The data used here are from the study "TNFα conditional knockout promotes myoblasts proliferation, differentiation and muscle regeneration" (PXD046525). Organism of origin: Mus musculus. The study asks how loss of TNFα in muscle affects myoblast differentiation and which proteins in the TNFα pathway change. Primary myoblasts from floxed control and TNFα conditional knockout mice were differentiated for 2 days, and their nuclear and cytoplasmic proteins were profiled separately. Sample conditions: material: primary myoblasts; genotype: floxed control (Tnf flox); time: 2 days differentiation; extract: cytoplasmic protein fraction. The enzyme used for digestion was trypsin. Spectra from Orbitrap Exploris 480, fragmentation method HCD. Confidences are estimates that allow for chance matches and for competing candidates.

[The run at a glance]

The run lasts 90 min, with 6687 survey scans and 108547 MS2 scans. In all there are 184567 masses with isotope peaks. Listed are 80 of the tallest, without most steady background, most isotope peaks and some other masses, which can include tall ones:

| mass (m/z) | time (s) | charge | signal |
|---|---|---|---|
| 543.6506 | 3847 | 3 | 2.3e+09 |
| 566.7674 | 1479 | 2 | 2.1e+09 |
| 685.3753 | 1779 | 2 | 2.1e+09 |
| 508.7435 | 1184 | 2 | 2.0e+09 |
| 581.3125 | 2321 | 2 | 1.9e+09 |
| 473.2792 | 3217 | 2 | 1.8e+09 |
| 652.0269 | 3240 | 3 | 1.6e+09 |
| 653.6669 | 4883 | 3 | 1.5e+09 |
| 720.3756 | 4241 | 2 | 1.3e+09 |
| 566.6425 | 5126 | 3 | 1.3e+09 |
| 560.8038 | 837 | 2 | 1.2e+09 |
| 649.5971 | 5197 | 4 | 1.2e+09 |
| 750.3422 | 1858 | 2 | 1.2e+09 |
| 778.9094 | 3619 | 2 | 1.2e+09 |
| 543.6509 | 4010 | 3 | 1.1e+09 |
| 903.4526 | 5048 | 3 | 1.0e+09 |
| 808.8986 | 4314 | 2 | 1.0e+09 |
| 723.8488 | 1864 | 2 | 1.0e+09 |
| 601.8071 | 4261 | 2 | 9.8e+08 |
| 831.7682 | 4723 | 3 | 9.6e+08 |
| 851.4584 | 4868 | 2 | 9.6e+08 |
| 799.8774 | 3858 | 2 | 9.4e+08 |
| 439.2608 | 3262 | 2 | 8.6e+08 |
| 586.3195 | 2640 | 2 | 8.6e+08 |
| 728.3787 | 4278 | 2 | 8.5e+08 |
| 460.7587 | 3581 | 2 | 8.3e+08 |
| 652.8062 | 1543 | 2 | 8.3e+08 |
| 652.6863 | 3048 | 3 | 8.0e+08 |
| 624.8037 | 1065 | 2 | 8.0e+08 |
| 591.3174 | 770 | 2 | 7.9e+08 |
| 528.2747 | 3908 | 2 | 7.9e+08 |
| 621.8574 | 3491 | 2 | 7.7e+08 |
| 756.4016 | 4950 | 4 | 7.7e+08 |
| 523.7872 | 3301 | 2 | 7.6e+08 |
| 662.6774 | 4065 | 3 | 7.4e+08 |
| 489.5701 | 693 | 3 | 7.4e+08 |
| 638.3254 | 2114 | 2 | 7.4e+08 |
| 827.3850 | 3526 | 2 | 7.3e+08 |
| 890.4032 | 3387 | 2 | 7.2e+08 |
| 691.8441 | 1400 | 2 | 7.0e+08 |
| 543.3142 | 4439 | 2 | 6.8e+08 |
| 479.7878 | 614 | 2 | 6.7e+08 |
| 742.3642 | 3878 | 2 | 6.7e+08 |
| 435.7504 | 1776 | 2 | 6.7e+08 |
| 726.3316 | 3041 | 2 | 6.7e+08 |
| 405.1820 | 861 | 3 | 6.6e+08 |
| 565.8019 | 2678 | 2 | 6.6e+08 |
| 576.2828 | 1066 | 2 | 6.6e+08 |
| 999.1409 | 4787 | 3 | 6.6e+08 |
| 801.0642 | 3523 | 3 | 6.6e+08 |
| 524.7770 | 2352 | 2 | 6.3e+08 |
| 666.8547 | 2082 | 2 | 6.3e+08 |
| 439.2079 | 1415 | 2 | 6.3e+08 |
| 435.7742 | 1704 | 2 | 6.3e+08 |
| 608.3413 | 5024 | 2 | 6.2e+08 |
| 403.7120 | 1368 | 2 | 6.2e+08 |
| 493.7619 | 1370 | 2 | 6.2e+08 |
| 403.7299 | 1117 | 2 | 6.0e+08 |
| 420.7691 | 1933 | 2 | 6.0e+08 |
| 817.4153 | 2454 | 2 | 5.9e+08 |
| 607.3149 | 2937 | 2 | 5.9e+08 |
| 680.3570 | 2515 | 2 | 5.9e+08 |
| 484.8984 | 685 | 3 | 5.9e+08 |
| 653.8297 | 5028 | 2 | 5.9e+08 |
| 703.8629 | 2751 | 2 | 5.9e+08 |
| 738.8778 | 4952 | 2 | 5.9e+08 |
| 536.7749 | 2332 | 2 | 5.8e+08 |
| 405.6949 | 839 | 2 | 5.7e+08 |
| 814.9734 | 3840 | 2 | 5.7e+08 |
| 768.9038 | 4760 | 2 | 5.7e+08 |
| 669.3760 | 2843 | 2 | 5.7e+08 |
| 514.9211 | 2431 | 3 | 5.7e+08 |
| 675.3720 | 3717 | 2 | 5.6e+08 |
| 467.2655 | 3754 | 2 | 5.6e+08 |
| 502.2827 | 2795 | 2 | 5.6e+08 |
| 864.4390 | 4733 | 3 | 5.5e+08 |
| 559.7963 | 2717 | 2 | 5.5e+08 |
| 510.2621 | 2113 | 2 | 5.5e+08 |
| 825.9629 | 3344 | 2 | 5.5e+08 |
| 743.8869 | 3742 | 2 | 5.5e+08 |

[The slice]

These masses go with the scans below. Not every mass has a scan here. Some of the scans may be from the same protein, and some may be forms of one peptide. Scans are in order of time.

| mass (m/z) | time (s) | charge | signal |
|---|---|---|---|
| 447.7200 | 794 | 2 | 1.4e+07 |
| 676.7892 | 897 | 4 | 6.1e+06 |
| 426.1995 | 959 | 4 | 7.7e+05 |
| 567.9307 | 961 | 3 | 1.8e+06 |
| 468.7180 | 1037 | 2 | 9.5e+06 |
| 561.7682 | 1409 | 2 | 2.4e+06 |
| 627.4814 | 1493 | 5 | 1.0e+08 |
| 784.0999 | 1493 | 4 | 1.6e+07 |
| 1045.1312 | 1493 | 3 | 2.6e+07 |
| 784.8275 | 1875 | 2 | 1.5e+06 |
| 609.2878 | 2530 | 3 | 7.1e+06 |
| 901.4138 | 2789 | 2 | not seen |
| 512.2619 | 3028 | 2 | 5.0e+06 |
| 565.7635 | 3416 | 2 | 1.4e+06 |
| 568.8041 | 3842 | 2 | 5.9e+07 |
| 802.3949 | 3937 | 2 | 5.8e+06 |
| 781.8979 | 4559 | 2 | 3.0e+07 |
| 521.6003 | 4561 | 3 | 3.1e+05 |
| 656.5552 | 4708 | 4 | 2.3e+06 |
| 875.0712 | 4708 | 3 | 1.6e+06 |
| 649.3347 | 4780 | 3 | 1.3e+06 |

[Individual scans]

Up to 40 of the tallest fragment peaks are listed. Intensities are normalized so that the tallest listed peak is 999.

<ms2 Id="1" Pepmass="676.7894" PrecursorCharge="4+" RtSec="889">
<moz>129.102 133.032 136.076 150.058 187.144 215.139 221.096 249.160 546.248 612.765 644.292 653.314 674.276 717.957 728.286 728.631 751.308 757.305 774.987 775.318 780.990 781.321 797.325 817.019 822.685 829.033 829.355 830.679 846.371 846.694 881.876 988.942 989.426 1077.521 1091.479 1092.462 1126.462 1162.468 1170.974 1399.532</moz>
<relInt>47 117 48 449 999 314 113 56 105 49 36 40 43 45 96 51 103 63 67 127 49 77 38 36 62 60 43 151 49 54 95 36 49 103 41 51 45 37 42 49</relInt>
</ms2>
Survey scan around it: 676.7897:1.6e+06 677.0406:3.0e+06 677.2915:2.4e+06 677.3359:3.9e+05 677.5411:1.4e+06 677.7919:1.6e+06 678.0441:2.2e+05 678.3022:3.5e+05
Rank 1: TLTSGGHAEHEGKPYC[+57.0215]NHPC[+57.0215]YSAM, low, 60%; or another sequence or form, low, 40%
Protein: Cysteine-rich protein 1 (Crip1, P63254), if the peptide is right
What each peak is:
150.06 → y1 +M
221.10 → y2 +A
728.29 → y6
1399.53 → y11
830.68 → y22^3
215.14 → b2 +TL
653.31 → b13^2
988.94 → b18^2
187.14 → a2
136.08 → immonium Y

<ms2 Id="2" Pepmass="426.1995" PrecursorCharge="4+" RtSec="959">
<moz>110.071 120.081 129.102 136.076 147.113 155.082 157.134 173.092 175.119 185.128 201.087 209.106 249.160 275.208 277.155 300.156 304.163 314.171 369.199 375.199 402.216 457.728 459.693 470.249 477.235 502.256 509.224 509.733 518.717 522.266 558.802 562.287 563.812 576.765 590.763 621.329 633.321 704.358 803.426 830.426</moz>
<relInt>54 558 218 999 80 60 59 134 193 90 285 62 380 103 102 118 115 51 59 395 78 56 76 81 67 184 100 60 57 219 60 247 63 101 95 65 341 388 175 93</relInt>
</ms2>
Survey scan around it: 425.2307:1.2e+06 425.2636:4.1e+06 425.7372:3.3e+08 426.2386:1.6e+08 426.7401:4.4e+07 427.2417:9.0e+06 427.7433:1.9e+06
Rank 1: C[+57.0215]PKC[+57.0215]DKEVYFAER, high, 99%
Protein: Cysteine-rich protein 1 (Crip1, P63254)
What each peak is:
175.12 → y1 +R
304.16 → y2 +E
375.20 → y3 +A
522.27 → y4 +F
459.69 → b7^2
509.22 → b8^2 +V
590.76 → b9^2 +Y
173.09 → AE-CO internal
201.09 → AE internal
120.08 → immonium F
136.08 → immonium Y

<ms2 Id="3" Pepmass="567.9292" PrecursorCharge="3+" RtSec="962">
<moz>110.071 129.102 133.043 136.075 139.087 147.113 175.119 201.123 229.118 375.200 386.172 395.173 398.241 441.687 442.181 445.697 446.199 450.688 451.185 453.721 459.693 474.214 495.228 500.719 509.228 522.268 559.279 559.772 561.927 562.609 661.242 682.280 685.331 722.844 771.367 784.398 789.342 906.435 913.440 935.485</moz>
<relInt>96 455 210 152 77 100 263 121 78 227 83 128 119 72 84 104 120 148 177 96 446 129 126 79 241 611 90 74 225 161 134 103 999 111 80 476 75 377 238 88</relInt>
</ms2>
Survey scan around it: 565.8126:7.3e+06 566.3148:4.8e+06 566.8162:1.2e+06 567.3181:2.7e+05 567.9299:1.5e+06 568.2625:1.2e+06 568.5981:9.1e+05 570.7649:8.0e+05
The same neutral mass as scan 2, in a different charge state and at about the same time. Recurring here: scan 2's b7^2, b8^2, y1, y3 and y4.
Rank 1: C[+57.0215]PKC[+57.0215]DKEVYFAER, high, 99%
Protein: Cysteine-rich protein 1 (Crip1, P63254)
What each peak is:
175.12 → y1 +R
375.20 → y3 +AE
522.27 → y4 +F
685.33 → y5 +Y
784.40 → y6 +V
913.44 → y7 +E
722.84 → y11^2
771.37 → y12^2 +P
661.24 → b5
789.34 → b6 +K
395.17 → b6^2
459.69 → b7^2 +E
509.23 → b8^2 +V
386.17 → b6-H2O^2
450.69 → b7-H2O^2
451.19 → b7-NH3^2
500.72 → b8-NH3^2
133.04 → a1
561.93 → p-H2O^3
201.12 → EV-CO internal
229.12 → EV internal
136.08 → immonium Y

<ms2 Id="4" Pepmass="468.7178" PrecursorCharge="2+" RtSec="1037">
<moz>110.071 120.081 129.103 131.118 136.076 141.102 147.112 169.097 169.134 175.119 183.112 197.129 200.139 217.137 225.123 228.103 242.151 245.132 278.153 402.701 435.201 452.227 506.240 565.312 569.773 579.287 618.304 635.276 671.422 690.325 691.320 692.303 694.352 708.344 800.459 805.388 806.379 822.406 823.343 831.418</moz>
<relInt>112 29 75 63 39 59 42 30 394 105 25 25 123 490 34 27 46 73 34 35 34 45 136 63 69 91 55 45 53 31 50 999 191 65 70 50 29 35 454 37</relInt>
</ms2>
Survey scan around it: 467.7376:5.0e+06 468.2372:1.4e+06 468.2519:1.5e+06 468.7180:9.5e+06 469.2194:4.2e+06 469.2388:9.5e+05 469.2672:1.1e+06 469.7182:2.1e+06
Rank 1: IMGEAMER, high, 99%
Protein: Threonine--tRNA ligase 1, cytoplasmic (Tars1, Q9D0R2)
What each peak is:
175.12 → y1 +R
435.20 → y3 +ME
506.24 → y4 +A
635.28 → y5 +E
692.30 → y6 +G
823.34 → y7 +M
245.13 → b2 +IM
217.14 → a2

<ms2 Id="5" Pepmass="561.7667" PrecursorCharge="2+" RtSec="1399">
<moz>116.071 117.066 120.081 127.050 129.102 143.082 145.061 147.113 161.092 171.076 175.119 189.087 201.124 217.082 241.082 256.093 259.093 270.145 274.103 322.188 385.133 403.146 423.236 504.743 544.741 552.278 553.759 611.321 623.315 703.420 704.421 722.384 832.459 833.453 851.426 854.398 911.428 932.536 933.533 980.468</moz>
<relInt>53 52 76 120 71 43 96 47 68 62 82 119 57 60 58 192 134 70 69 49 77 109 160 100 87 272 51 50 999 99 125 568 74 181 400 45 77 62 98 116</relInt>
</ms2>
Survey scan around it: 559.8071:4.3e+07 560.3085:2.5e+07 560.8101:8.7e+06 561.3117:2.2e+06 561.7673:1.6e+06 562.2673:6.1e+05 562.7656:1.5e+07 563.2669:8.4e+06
Rank 1: NPGDGAFYGPK, fairly high, 85%; or another sequence or form, very low, 15%
Protein: Threonine--tRNA ligase 1, cytoplasmic (Tars1, Q9D0R2) (or a close relative)
What each peak is:
147.11 → y1 +K
611.32 → y5
854.40 → y8 +DGA
911.43 → y9 +G
504.74 → y10^2 +P
129.10 → y1-H2O
120.08 → immonium F

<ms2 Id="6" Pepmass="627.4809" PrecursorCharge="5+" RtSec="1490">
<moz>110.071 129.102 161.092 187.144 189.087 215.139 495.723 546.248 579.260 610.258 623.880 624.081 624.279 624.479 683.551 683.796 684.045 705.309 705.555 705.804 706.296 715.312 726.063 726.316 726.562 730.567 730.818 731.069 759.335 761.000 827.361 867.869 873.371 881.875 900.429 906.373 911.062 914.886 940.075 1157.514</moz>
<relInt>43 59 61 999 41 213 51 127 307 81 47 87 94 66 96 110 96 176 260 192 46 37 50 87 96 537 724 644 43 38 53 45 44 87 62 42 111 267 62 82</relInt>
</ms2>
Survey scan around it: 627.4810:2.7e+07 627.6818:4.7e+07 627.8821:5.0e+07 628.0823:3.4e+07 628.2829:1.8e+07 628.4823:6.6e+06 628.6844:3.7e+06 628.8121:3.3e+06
Rank 1: TLTSGGHAEHEGKPYC[+57.0215]NHPC[+57.0215]YSAMFGPK, fairly high, 90%
Protein: Cysteine-rich protein 1 (Crip1, P63254)
What each peak is:
900.43 → y8
1157.51 → y10 +PC[+57.0215]
579.26 → y10^2
914.89 → y15^2
610.26 → y15^3
827.36 → y21^3
911.06 → y24^3 +GGH
940.08 → y25^3 +S
215.14 → b2 +TL
129.10 → y1-H2O
906.37 → y15-NH3^2
187.14 → a2
623.88 → p-H2O^5
624.08 → p-NH3^5
110.07 → immonium H
624.28 → p-NH3^5+i
624.48 → p-NH3^5+2i

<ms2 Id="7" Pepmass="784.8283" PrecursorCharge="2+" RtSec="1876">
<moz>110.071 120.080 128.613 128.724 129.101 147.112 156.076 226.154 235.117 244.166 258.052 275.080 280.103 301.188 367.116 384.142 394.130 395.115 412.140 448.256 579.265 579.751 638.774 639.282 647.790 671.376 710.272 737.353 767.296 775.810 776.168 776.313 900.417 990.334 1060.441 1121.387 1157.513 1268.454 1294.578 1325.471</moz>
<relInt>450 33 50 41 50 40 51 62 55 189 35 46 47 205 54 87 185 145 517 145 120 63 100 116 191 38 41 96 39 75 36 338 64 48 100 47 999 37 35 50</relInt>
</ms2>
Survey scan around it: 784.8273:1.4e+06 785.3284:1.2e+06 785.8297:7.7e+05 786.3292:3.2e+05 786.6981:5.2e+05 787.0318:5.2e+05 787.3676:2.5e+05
Compared with scan 6, this peptide measures about 1564.73 Da lighter. Shared peaks include scan 6's y8, y10 and y10^2.
Rank 1: C[+57.0215]NHPC[+57.0215]YSAMFGPK, high, 99%
Protein: Cysteine-rich protein 1 (Crip1, P63254)
What each peak is:
147.11 → y1 +K
244.17 → y2 +P
301.19 → y3 +G
448.26 → y4 +F
737.35 → y7 +SAM
900.42 → y8 +Y
1060.44 → y9 +C[+57.0215]
1157.51 → y10 +P
579.27 → y10^2
1294.58 → y11 +H
647.79 → y11^2
275.08 → b2 +C[+57.0215]N
412.14 → b3 +H
1121.39 → b9
1268.45 → b10 +F
1325.47 → b11 +G
129.10 → y1-H2O
226.15 → y2-H2O
638.77 → y11-H2O^2
639.28 → y11-NH3^2
258.05 → b2-NH3
394.13 → b3-H2O
395.12 → b3-NH3
384.14 → a3
775.81 → p-H2O^2
776.31 → p-NH3^2
235.12 → HP internal
110.07 → immonium H
120.08 → immonium F

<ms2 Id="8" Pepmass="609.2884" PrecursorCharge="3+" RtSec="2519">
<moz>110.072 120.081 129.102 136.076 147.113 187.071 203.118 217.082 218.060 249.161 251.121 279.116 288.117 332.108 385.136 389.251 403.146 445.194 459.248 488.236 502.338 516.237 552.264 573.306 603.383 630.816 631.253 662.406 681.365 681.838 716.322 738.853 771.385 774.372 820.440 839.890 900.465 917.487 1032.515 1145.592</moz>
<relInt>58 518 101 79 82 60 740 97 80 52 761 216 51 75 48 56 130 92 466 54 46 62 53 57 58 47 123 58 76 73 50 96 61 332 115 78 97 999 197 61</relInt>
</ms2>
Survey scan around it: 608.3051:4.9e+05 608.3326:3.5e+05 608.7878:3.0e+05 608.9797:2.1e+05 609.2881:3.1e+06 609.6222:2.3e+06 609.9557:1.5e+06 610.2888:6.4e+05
Rank 1: FMADTDLDPGC[+57.0215]TLNKK, high, 99%
Protein: Threonine--tRNA ligase 1, cytoplasmic (Tars1, Q9D0R2)
What each peak is:
147.11 → y1 +K
389.25 → y3 +NK
502.34 → y4 +L
603.38 → y5 +T
820.44 → y7 +GC[+57.0215]
917.49 → y8 +P
459.25 → y8^2
1032.52 → y9 +D
1145.59 → y10 +L
573.31 → y10^2
630.82 → y11^2 +D
738.85 → y13^2 +DT
774.37 → y14^2 +A
839.89 → y15^2 +M
279.12 → b2 +FM
129.10 → y1-H2O
900.47 → y8-NH3
251.12 → a2
187.07 → AD internal
217.08 → DT internal
218.06 → GC[+57.0215] internal
288.12 → ADT internal
332.11 → DTD internal
403.15 → ADTD internal
445.19 → DTDL internal
120.08 → immonium F

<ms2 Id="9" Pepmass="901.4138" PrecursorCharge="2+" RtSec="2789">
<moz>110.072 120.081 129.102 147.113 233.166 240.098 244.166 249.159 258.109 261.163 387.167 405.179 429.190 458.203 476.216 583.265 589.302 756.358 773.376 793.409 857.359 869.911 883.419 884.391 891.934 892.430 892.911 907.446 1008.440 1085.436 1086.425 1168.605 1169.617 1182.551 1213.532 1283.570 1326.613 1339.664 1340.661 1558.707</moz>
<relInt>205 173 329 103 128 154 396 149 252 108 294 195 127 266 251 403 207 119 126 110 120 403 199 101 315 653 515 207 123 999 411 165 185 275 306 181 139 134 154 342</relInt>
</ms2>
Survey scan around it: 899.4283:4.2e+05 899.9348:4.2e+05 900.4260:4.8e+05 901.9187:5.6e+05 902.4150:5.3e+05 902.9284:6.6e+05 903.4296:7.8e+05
Rank 1: EQFALKPMNC[+57.0215]PGHC[+57.0215]L, high, 99%
Protein: Threonine--tRNA ligase 1, cytoplasmic (Tars1, Q9D0R2)
What each peak is:
429.19 → y3 +HC[+57.0215]L
583.27 → y5 +PG
1085.44 → y9
1213.53 → y10 +K
1326.61 → y11 +L
258.11 → b2 +EQ
405.18 → b3 +F
476.22 → b4 +A
589.30 → b5 +L
240.10 → b2-H2O
387.17 → b3-H2O
458.20 → b4-H2O
892.91 → p-NH3^2
110.07 → immonium H
120.08 → immonium F

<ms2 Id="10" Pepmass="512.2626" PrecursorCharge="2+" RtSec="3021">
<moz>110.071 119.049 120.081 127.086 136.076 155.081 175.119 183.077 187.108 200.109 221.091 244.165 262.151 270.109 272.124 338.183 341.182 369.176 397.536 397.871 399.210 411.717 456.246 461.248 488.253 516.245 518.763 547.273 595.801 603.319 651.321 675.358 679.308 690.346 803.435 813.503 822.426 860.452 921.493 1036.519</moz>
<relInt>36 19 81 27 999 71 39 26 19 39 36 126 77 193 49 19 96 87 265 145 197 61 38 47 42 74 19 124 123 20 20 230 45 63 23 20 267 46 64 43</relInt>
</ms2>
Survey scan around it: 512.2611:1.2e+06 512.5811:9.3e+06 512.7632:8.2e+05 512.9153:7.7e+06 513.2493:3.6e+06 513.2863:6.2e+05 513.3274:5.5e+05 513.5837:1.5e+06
Rank 1: YGISFPDPK, fairly high, 95%
Protein: Threonine--tRNA ligase 1, cytoplasmic (Tars1, Q9D0R2)
What each peak is:
244.17 → y2 +PK
456.25 → y4 +PD
603.32 → y5 +F
690.35 → y6 +S
803.44 → y7 +I
860.45 → y8 +G
221.09 → b2 +YG
341.18 → y3-H2O
120.08 → immonium F
136.08 → immonium Y

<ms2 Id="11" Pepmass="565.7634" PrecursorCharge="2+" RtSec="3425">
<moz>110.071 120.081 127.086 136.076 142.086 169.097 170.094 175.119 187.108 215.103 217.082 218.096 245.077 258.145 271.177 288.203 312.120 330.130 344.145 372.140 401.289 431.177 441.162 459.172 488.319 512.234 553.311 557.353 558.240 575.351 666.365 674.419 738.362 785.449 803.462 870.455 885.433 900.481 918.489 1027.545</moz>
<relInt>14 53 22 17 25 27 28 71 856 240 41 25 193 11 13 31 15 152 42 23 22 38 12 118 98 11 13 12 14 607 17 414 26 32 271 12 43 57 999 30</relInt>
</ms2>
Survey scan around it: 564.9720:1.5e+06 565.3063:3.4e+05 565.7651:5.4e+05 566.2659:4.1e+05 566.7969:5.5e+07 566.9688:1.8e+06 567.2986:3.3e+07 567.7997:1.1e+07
Rank 1: NMFSFEVEK, low, 55%; or another sequence or form, low, 45%
Protein: Threonine--tRNA ligase 1, cytoplasmic (Tars1, Q9D0R2), if the peptide is right
What each peak is:
738.36 → y6
885.43 → y7 +F
258.15 → y2-H2O
218.10 → a2
120.08 → immonium F

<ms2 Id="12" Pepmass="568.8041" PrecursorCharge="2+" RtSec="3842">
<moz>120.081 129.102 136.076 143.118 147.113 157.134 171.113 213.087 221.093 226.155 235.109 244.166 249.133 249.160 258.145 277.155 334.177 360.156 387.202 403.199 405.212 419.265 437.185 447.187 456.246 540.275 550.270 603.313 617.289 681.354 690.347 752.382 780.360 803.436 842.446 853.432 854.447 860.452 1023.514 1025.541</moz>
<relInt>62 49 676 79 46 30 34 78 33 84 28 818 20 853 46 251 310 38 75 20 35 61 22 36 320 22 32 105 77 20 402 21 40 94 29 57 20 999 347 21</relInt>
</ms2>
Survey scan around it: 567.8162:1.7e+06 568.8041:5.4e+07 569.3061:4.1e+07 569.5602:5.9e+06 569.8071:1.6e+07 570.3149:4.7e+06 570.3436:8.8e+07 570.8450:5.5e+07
Compared with scan 10, the neutral mass is about 113.08 Da heavier. Shared peaks include scan 10's y2, y4, y5, y6, y7 and y8. Shifted by that mass: that scan's b2 to 334.18 (b3 here).
Rank 1: IYGISFPDPK, high, 99%
Protein: Threonine--tRNA ligase 1, cytoplasmic (Tars1, Q9D0R2)
What each peak is:
147.11 → y1 +K
244.17 → y2 +P
456.25 → y4 +PD
603.31 → y5 +F
690.35 → y6 +S
803.44 → y7 +I
860.45 → y8 +G
1023.51 → y9 +Y
277.16 → b2 +IY
334.18 → b3 +G
129.10 → y1-H2O
226.16 → y2-H2O
842.45 → y8-H2O
249.16 → a2
143.12 → GI-CO internal
171.11 → GI internal
213.09 → PD internal
221.09 → YG internal
235.11 → SF internal
258.15 → GIS internal
360.16 → FPD internal
405.21 → GISF internal
447.19 → SFPD internal
120.08 → immonium F
136.08 → immonium Y

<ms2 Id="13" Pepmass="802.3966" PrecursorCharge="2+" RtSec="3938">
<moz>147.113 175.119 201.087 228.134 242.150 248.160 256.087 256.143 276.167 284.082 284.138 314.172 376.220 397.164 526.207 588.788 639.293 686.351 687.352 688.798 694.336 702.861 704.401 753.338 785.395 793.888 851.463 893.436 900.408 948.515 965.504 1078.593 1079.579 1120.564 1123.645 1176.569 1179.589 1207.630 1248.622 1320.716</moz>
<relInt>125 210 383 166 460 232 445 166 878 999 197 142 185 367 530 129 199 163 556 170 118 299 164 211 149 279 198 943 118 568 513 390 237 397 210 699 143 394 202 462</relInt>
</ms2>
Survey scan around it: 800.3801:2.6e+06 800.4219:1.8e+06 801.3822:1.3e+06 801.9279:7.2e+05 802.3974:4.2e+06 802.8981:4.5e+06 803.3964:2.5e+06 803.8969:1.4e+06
Rank 1: AELNPWPEYIN[+0.9840]TR, high, 98%
Protein: Threonine--tRNA ligase 1, cytoplasmic (Tars1, Q9D0R2)
What each peak is:
175.12 → y1 +R
276.17 → y2 +T
893.44 → y7
1176.57 → y9 +PW
588.79 → y9^2
201.09 → b2 +AE
314.17 → b3 +L

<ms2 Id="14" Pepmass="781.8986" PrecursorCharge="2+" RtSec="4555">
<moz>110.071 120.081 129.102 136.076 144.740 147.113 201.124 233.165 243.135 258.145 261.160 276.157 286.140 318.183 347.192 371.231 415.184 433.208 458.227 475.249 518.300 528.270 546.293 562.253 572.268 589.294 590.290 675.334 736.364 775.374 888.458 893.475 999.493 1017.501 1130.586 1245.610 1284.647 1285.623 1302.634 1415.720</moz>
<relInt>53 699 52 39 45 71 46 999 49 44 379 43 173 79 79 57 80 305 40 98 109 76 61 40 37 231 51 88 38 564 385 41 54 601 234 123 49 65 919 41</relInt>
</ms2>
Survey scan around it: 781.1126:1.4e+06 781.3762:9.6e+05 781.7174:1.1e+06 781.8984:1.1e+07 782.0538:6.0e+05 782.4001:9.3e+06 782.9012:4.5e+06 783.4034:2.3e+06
Rank 1: FLGDIEIWNQAEK, high, 99%
Protein: Threonine--tRNA ligase 1, cytoplasmic (Tars1, Q9D0R2)
What each peak is:
147.11 → y1 +K
276.16 → y2 +E
347.19 → y3 +A
475.25 → y4 +Q
589.29 → y5 +N
775.37 → y6 +W
888.46 → y7 +I
1017.50 → y8 +E
1130.59 → y9 +I
1245.61 → y10 +D
1302.63 → y11 +G
1415.72 → y12 +L
261.16 → b2 +FL
318.18 → b3 +G
433.21 → b4 +D
546.29 → b5 +I
675.33 → b6 +E
129.10 → y1-H2O
258.15 → y2-H2O
458.23 → y4-NH3
572.27 → y5-NH3
999.49 → y8-H2O
233.17 → a2
518.30 → a5
243.14 → IE internal
286.14 → LGD internal
415.18 → GDIE internal
120.08 → immonium F

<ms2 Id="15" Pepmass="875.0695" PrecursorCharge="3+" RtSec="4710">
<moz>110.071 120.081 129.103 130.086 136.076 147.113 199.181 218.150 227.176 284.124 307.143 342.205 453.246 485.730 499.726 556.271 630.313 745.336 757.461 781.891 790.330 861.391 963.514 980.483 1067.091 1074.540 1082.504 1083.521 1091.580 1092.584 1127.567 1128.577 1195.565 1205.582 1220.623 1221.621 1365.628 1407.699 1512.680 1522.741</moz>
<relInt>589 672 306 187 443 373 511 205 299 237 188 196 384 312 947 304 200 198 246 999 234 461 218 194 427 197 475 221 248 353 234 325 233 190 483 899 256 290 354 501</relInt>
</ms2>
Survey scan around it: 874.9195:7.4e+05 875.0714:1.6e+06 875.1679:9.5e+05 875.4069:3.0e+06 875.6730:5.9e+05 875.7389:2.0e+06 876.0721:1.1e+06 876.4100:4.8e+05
Rank 1: RFQQDDAHIFC[+57.0215]AMEQIEDEIK, fairly high, 90%
Protein: Threonine--tRNA ligase 1, cytoplasmic (Tars1, Q9D0R2)
What each peak is:
147.11 → y1 +K
1205.58 → y10
1365.63 → y11 +C[+57.0215]
1512.68 → y12 +F
861.39 → b7
499.73 → b8^2 +H
556.27 → b9^2 +I
745.34 → b12^2 +FC[+57.0215]A
129.10 → y1-H2O
130.09 → y1-NH3
110.07 → immonium H
120.08 → immonium F
Probably co-isolated: LLDSVEQDFQLEIAK, 2+, precursor 874.46. Ions: y2 218.15, b2 227.18, b3 342.21, y8 963.51, y9 1091.58, y10 1220.62

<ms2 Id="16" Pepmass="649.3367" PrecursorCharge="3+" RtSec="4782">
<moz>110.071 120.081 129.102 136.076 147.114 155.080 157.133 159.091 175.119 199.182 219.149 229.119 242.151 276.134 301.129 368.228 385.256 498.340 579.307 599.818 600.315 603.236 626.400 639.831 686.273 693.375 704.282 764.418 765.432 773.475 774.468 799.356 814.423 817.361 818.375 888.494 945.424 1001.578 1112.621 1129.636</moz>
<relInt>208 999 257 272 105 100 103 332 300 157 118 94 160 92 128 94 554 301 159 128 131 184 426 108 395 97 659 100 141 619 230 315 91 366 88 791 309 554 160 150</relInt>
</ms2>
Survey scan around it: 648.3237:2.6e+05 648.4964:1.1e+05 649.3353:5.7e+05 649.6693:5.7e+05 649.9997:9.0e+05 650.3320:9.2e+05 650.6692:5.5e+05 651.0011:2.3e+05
Rank 1: YHQCATIQLDFQLPIR, high, 99%
Protein: Threonine--tRNA ligase 1, cytoplasmic (Tars1, Q9D0R2) (or a close relative)
What each peak is:
175.12 → y1 +R
385.26 → y3 +PI
498.34 → y4 +L
626.40 → y5 +Q
888.49 → y7 +DF
1001.58 → y8 +L
1129.64 → y9 +Q
301.13 → b2 +YH
603.24 → b5 +QCA
704.28 → b6 +T
817.36 → b7 +I
945.42 → b8 +Q
368.23 → y3-NH3
686.27 → b6-H2O
799.36 → b7-H2O
229.12 → LD internal
242.15 → IQ internal
276.13 → FQ internal
110.07 → immonium H
120.08 → immonium F
136.08 → immonium Y

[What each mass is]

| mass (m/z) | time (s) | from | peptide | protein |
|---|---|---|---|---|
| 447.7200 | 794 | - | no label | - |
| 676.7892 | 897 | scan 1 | TLTSGGHAEHEGKPYC[+57.0215]NHPC[+57.0215]YSAM (uncertain) | Crip1, if the peptide is right |
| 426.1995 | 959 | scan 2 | C[+57.0215]PKC[+57.0215]DKEVYFAER | Crip1 |
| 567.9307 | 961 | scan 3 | C[+57.0215]PKC[+57.0215]DKEVYFAER | Crip1 |
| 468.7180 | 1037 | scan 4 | IMGEAMER | Tars1 |
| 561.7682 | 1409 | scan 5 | NPGDGAFYGPK | Tars1 (or a close relative) |
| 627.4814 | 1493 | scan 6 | TLTSGGHAEHEGKPYC[+57.0215]NHPC[+57.0215]YSAMFGPK | Crip1 |
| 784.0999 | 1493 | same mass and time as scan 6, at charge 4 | TLTSGGHAEHEGKPYC[+57.0215]NHPC[+57.0215]YSAMFGPK | Crip1 |
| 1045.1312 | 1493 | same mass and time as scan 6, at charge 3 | TLTSGGHAEHEGKPYC[+57.0215]NHPC[+57.0215]YSAMFGPK | Crip1 |
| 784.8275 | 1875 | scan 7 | C[+57.0215]NHPC[+57.0215]YSAMFGPK | Crip1 |
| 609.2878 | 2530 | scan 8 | FMADTDLDPGC[+57.0215]TLNKK | Tars1 |
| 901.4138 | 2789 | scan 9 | EQFALKPMNC[+57.0215]PGHC[+57.0215]L | Tars1 |
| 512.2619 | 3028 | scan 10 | YGISFPDPK | Tars1 |
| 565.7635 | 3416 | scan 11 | NMFSFEVEK (uncertain) | Tars1, if the peptide is right |
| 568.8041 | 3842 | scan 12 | IYGISFPDPK | Tars1 |
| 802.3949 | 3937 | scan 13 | AELNPWPEYIN[+0.9840]TR | Tars1 |
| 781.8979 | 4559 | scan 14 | FLGDIEIWNQAEK | Tars1 |
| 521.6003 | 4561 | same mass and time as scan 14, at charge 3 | FLGDIEIWNQAEK | Tars1 |
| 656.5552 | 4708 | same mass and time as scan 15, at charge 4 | RFQQDDAHIFC[+57.0215]AMEQIEDEIK | Tars1 |
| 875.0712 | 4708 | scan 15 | RFQQDDAHIFC[+57.0215]AMEQIEDEIK | Tars1 |
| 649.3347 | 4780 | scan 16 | YHQCATIQLDFQLPIR | Tars1 (or a close relative) |

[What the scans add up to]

- Scans 2, 3, 6 and 7: 3 peptides of Cysteine-rich protein 1 (Crip1, P63254). These scans cover residues 4-16 and 37-64 of its 77 residues. Scan 1 may belong here too.
- Scans 4, 5, 8, 9, 10, 12, 13, 14, 15 and 16: 10 peptides of Threonine--tRNA ligase 1, cytoplasmic (Tars1, Q9D0R2). These scans cover residues 44-56, 159-166, 296-305, 403-417, 456-476, 504-516, 532-542, 554-569 and 645-660 of its 722 residues. 2 of the peptides could also come from a close relative. Scan 11 may belong here too.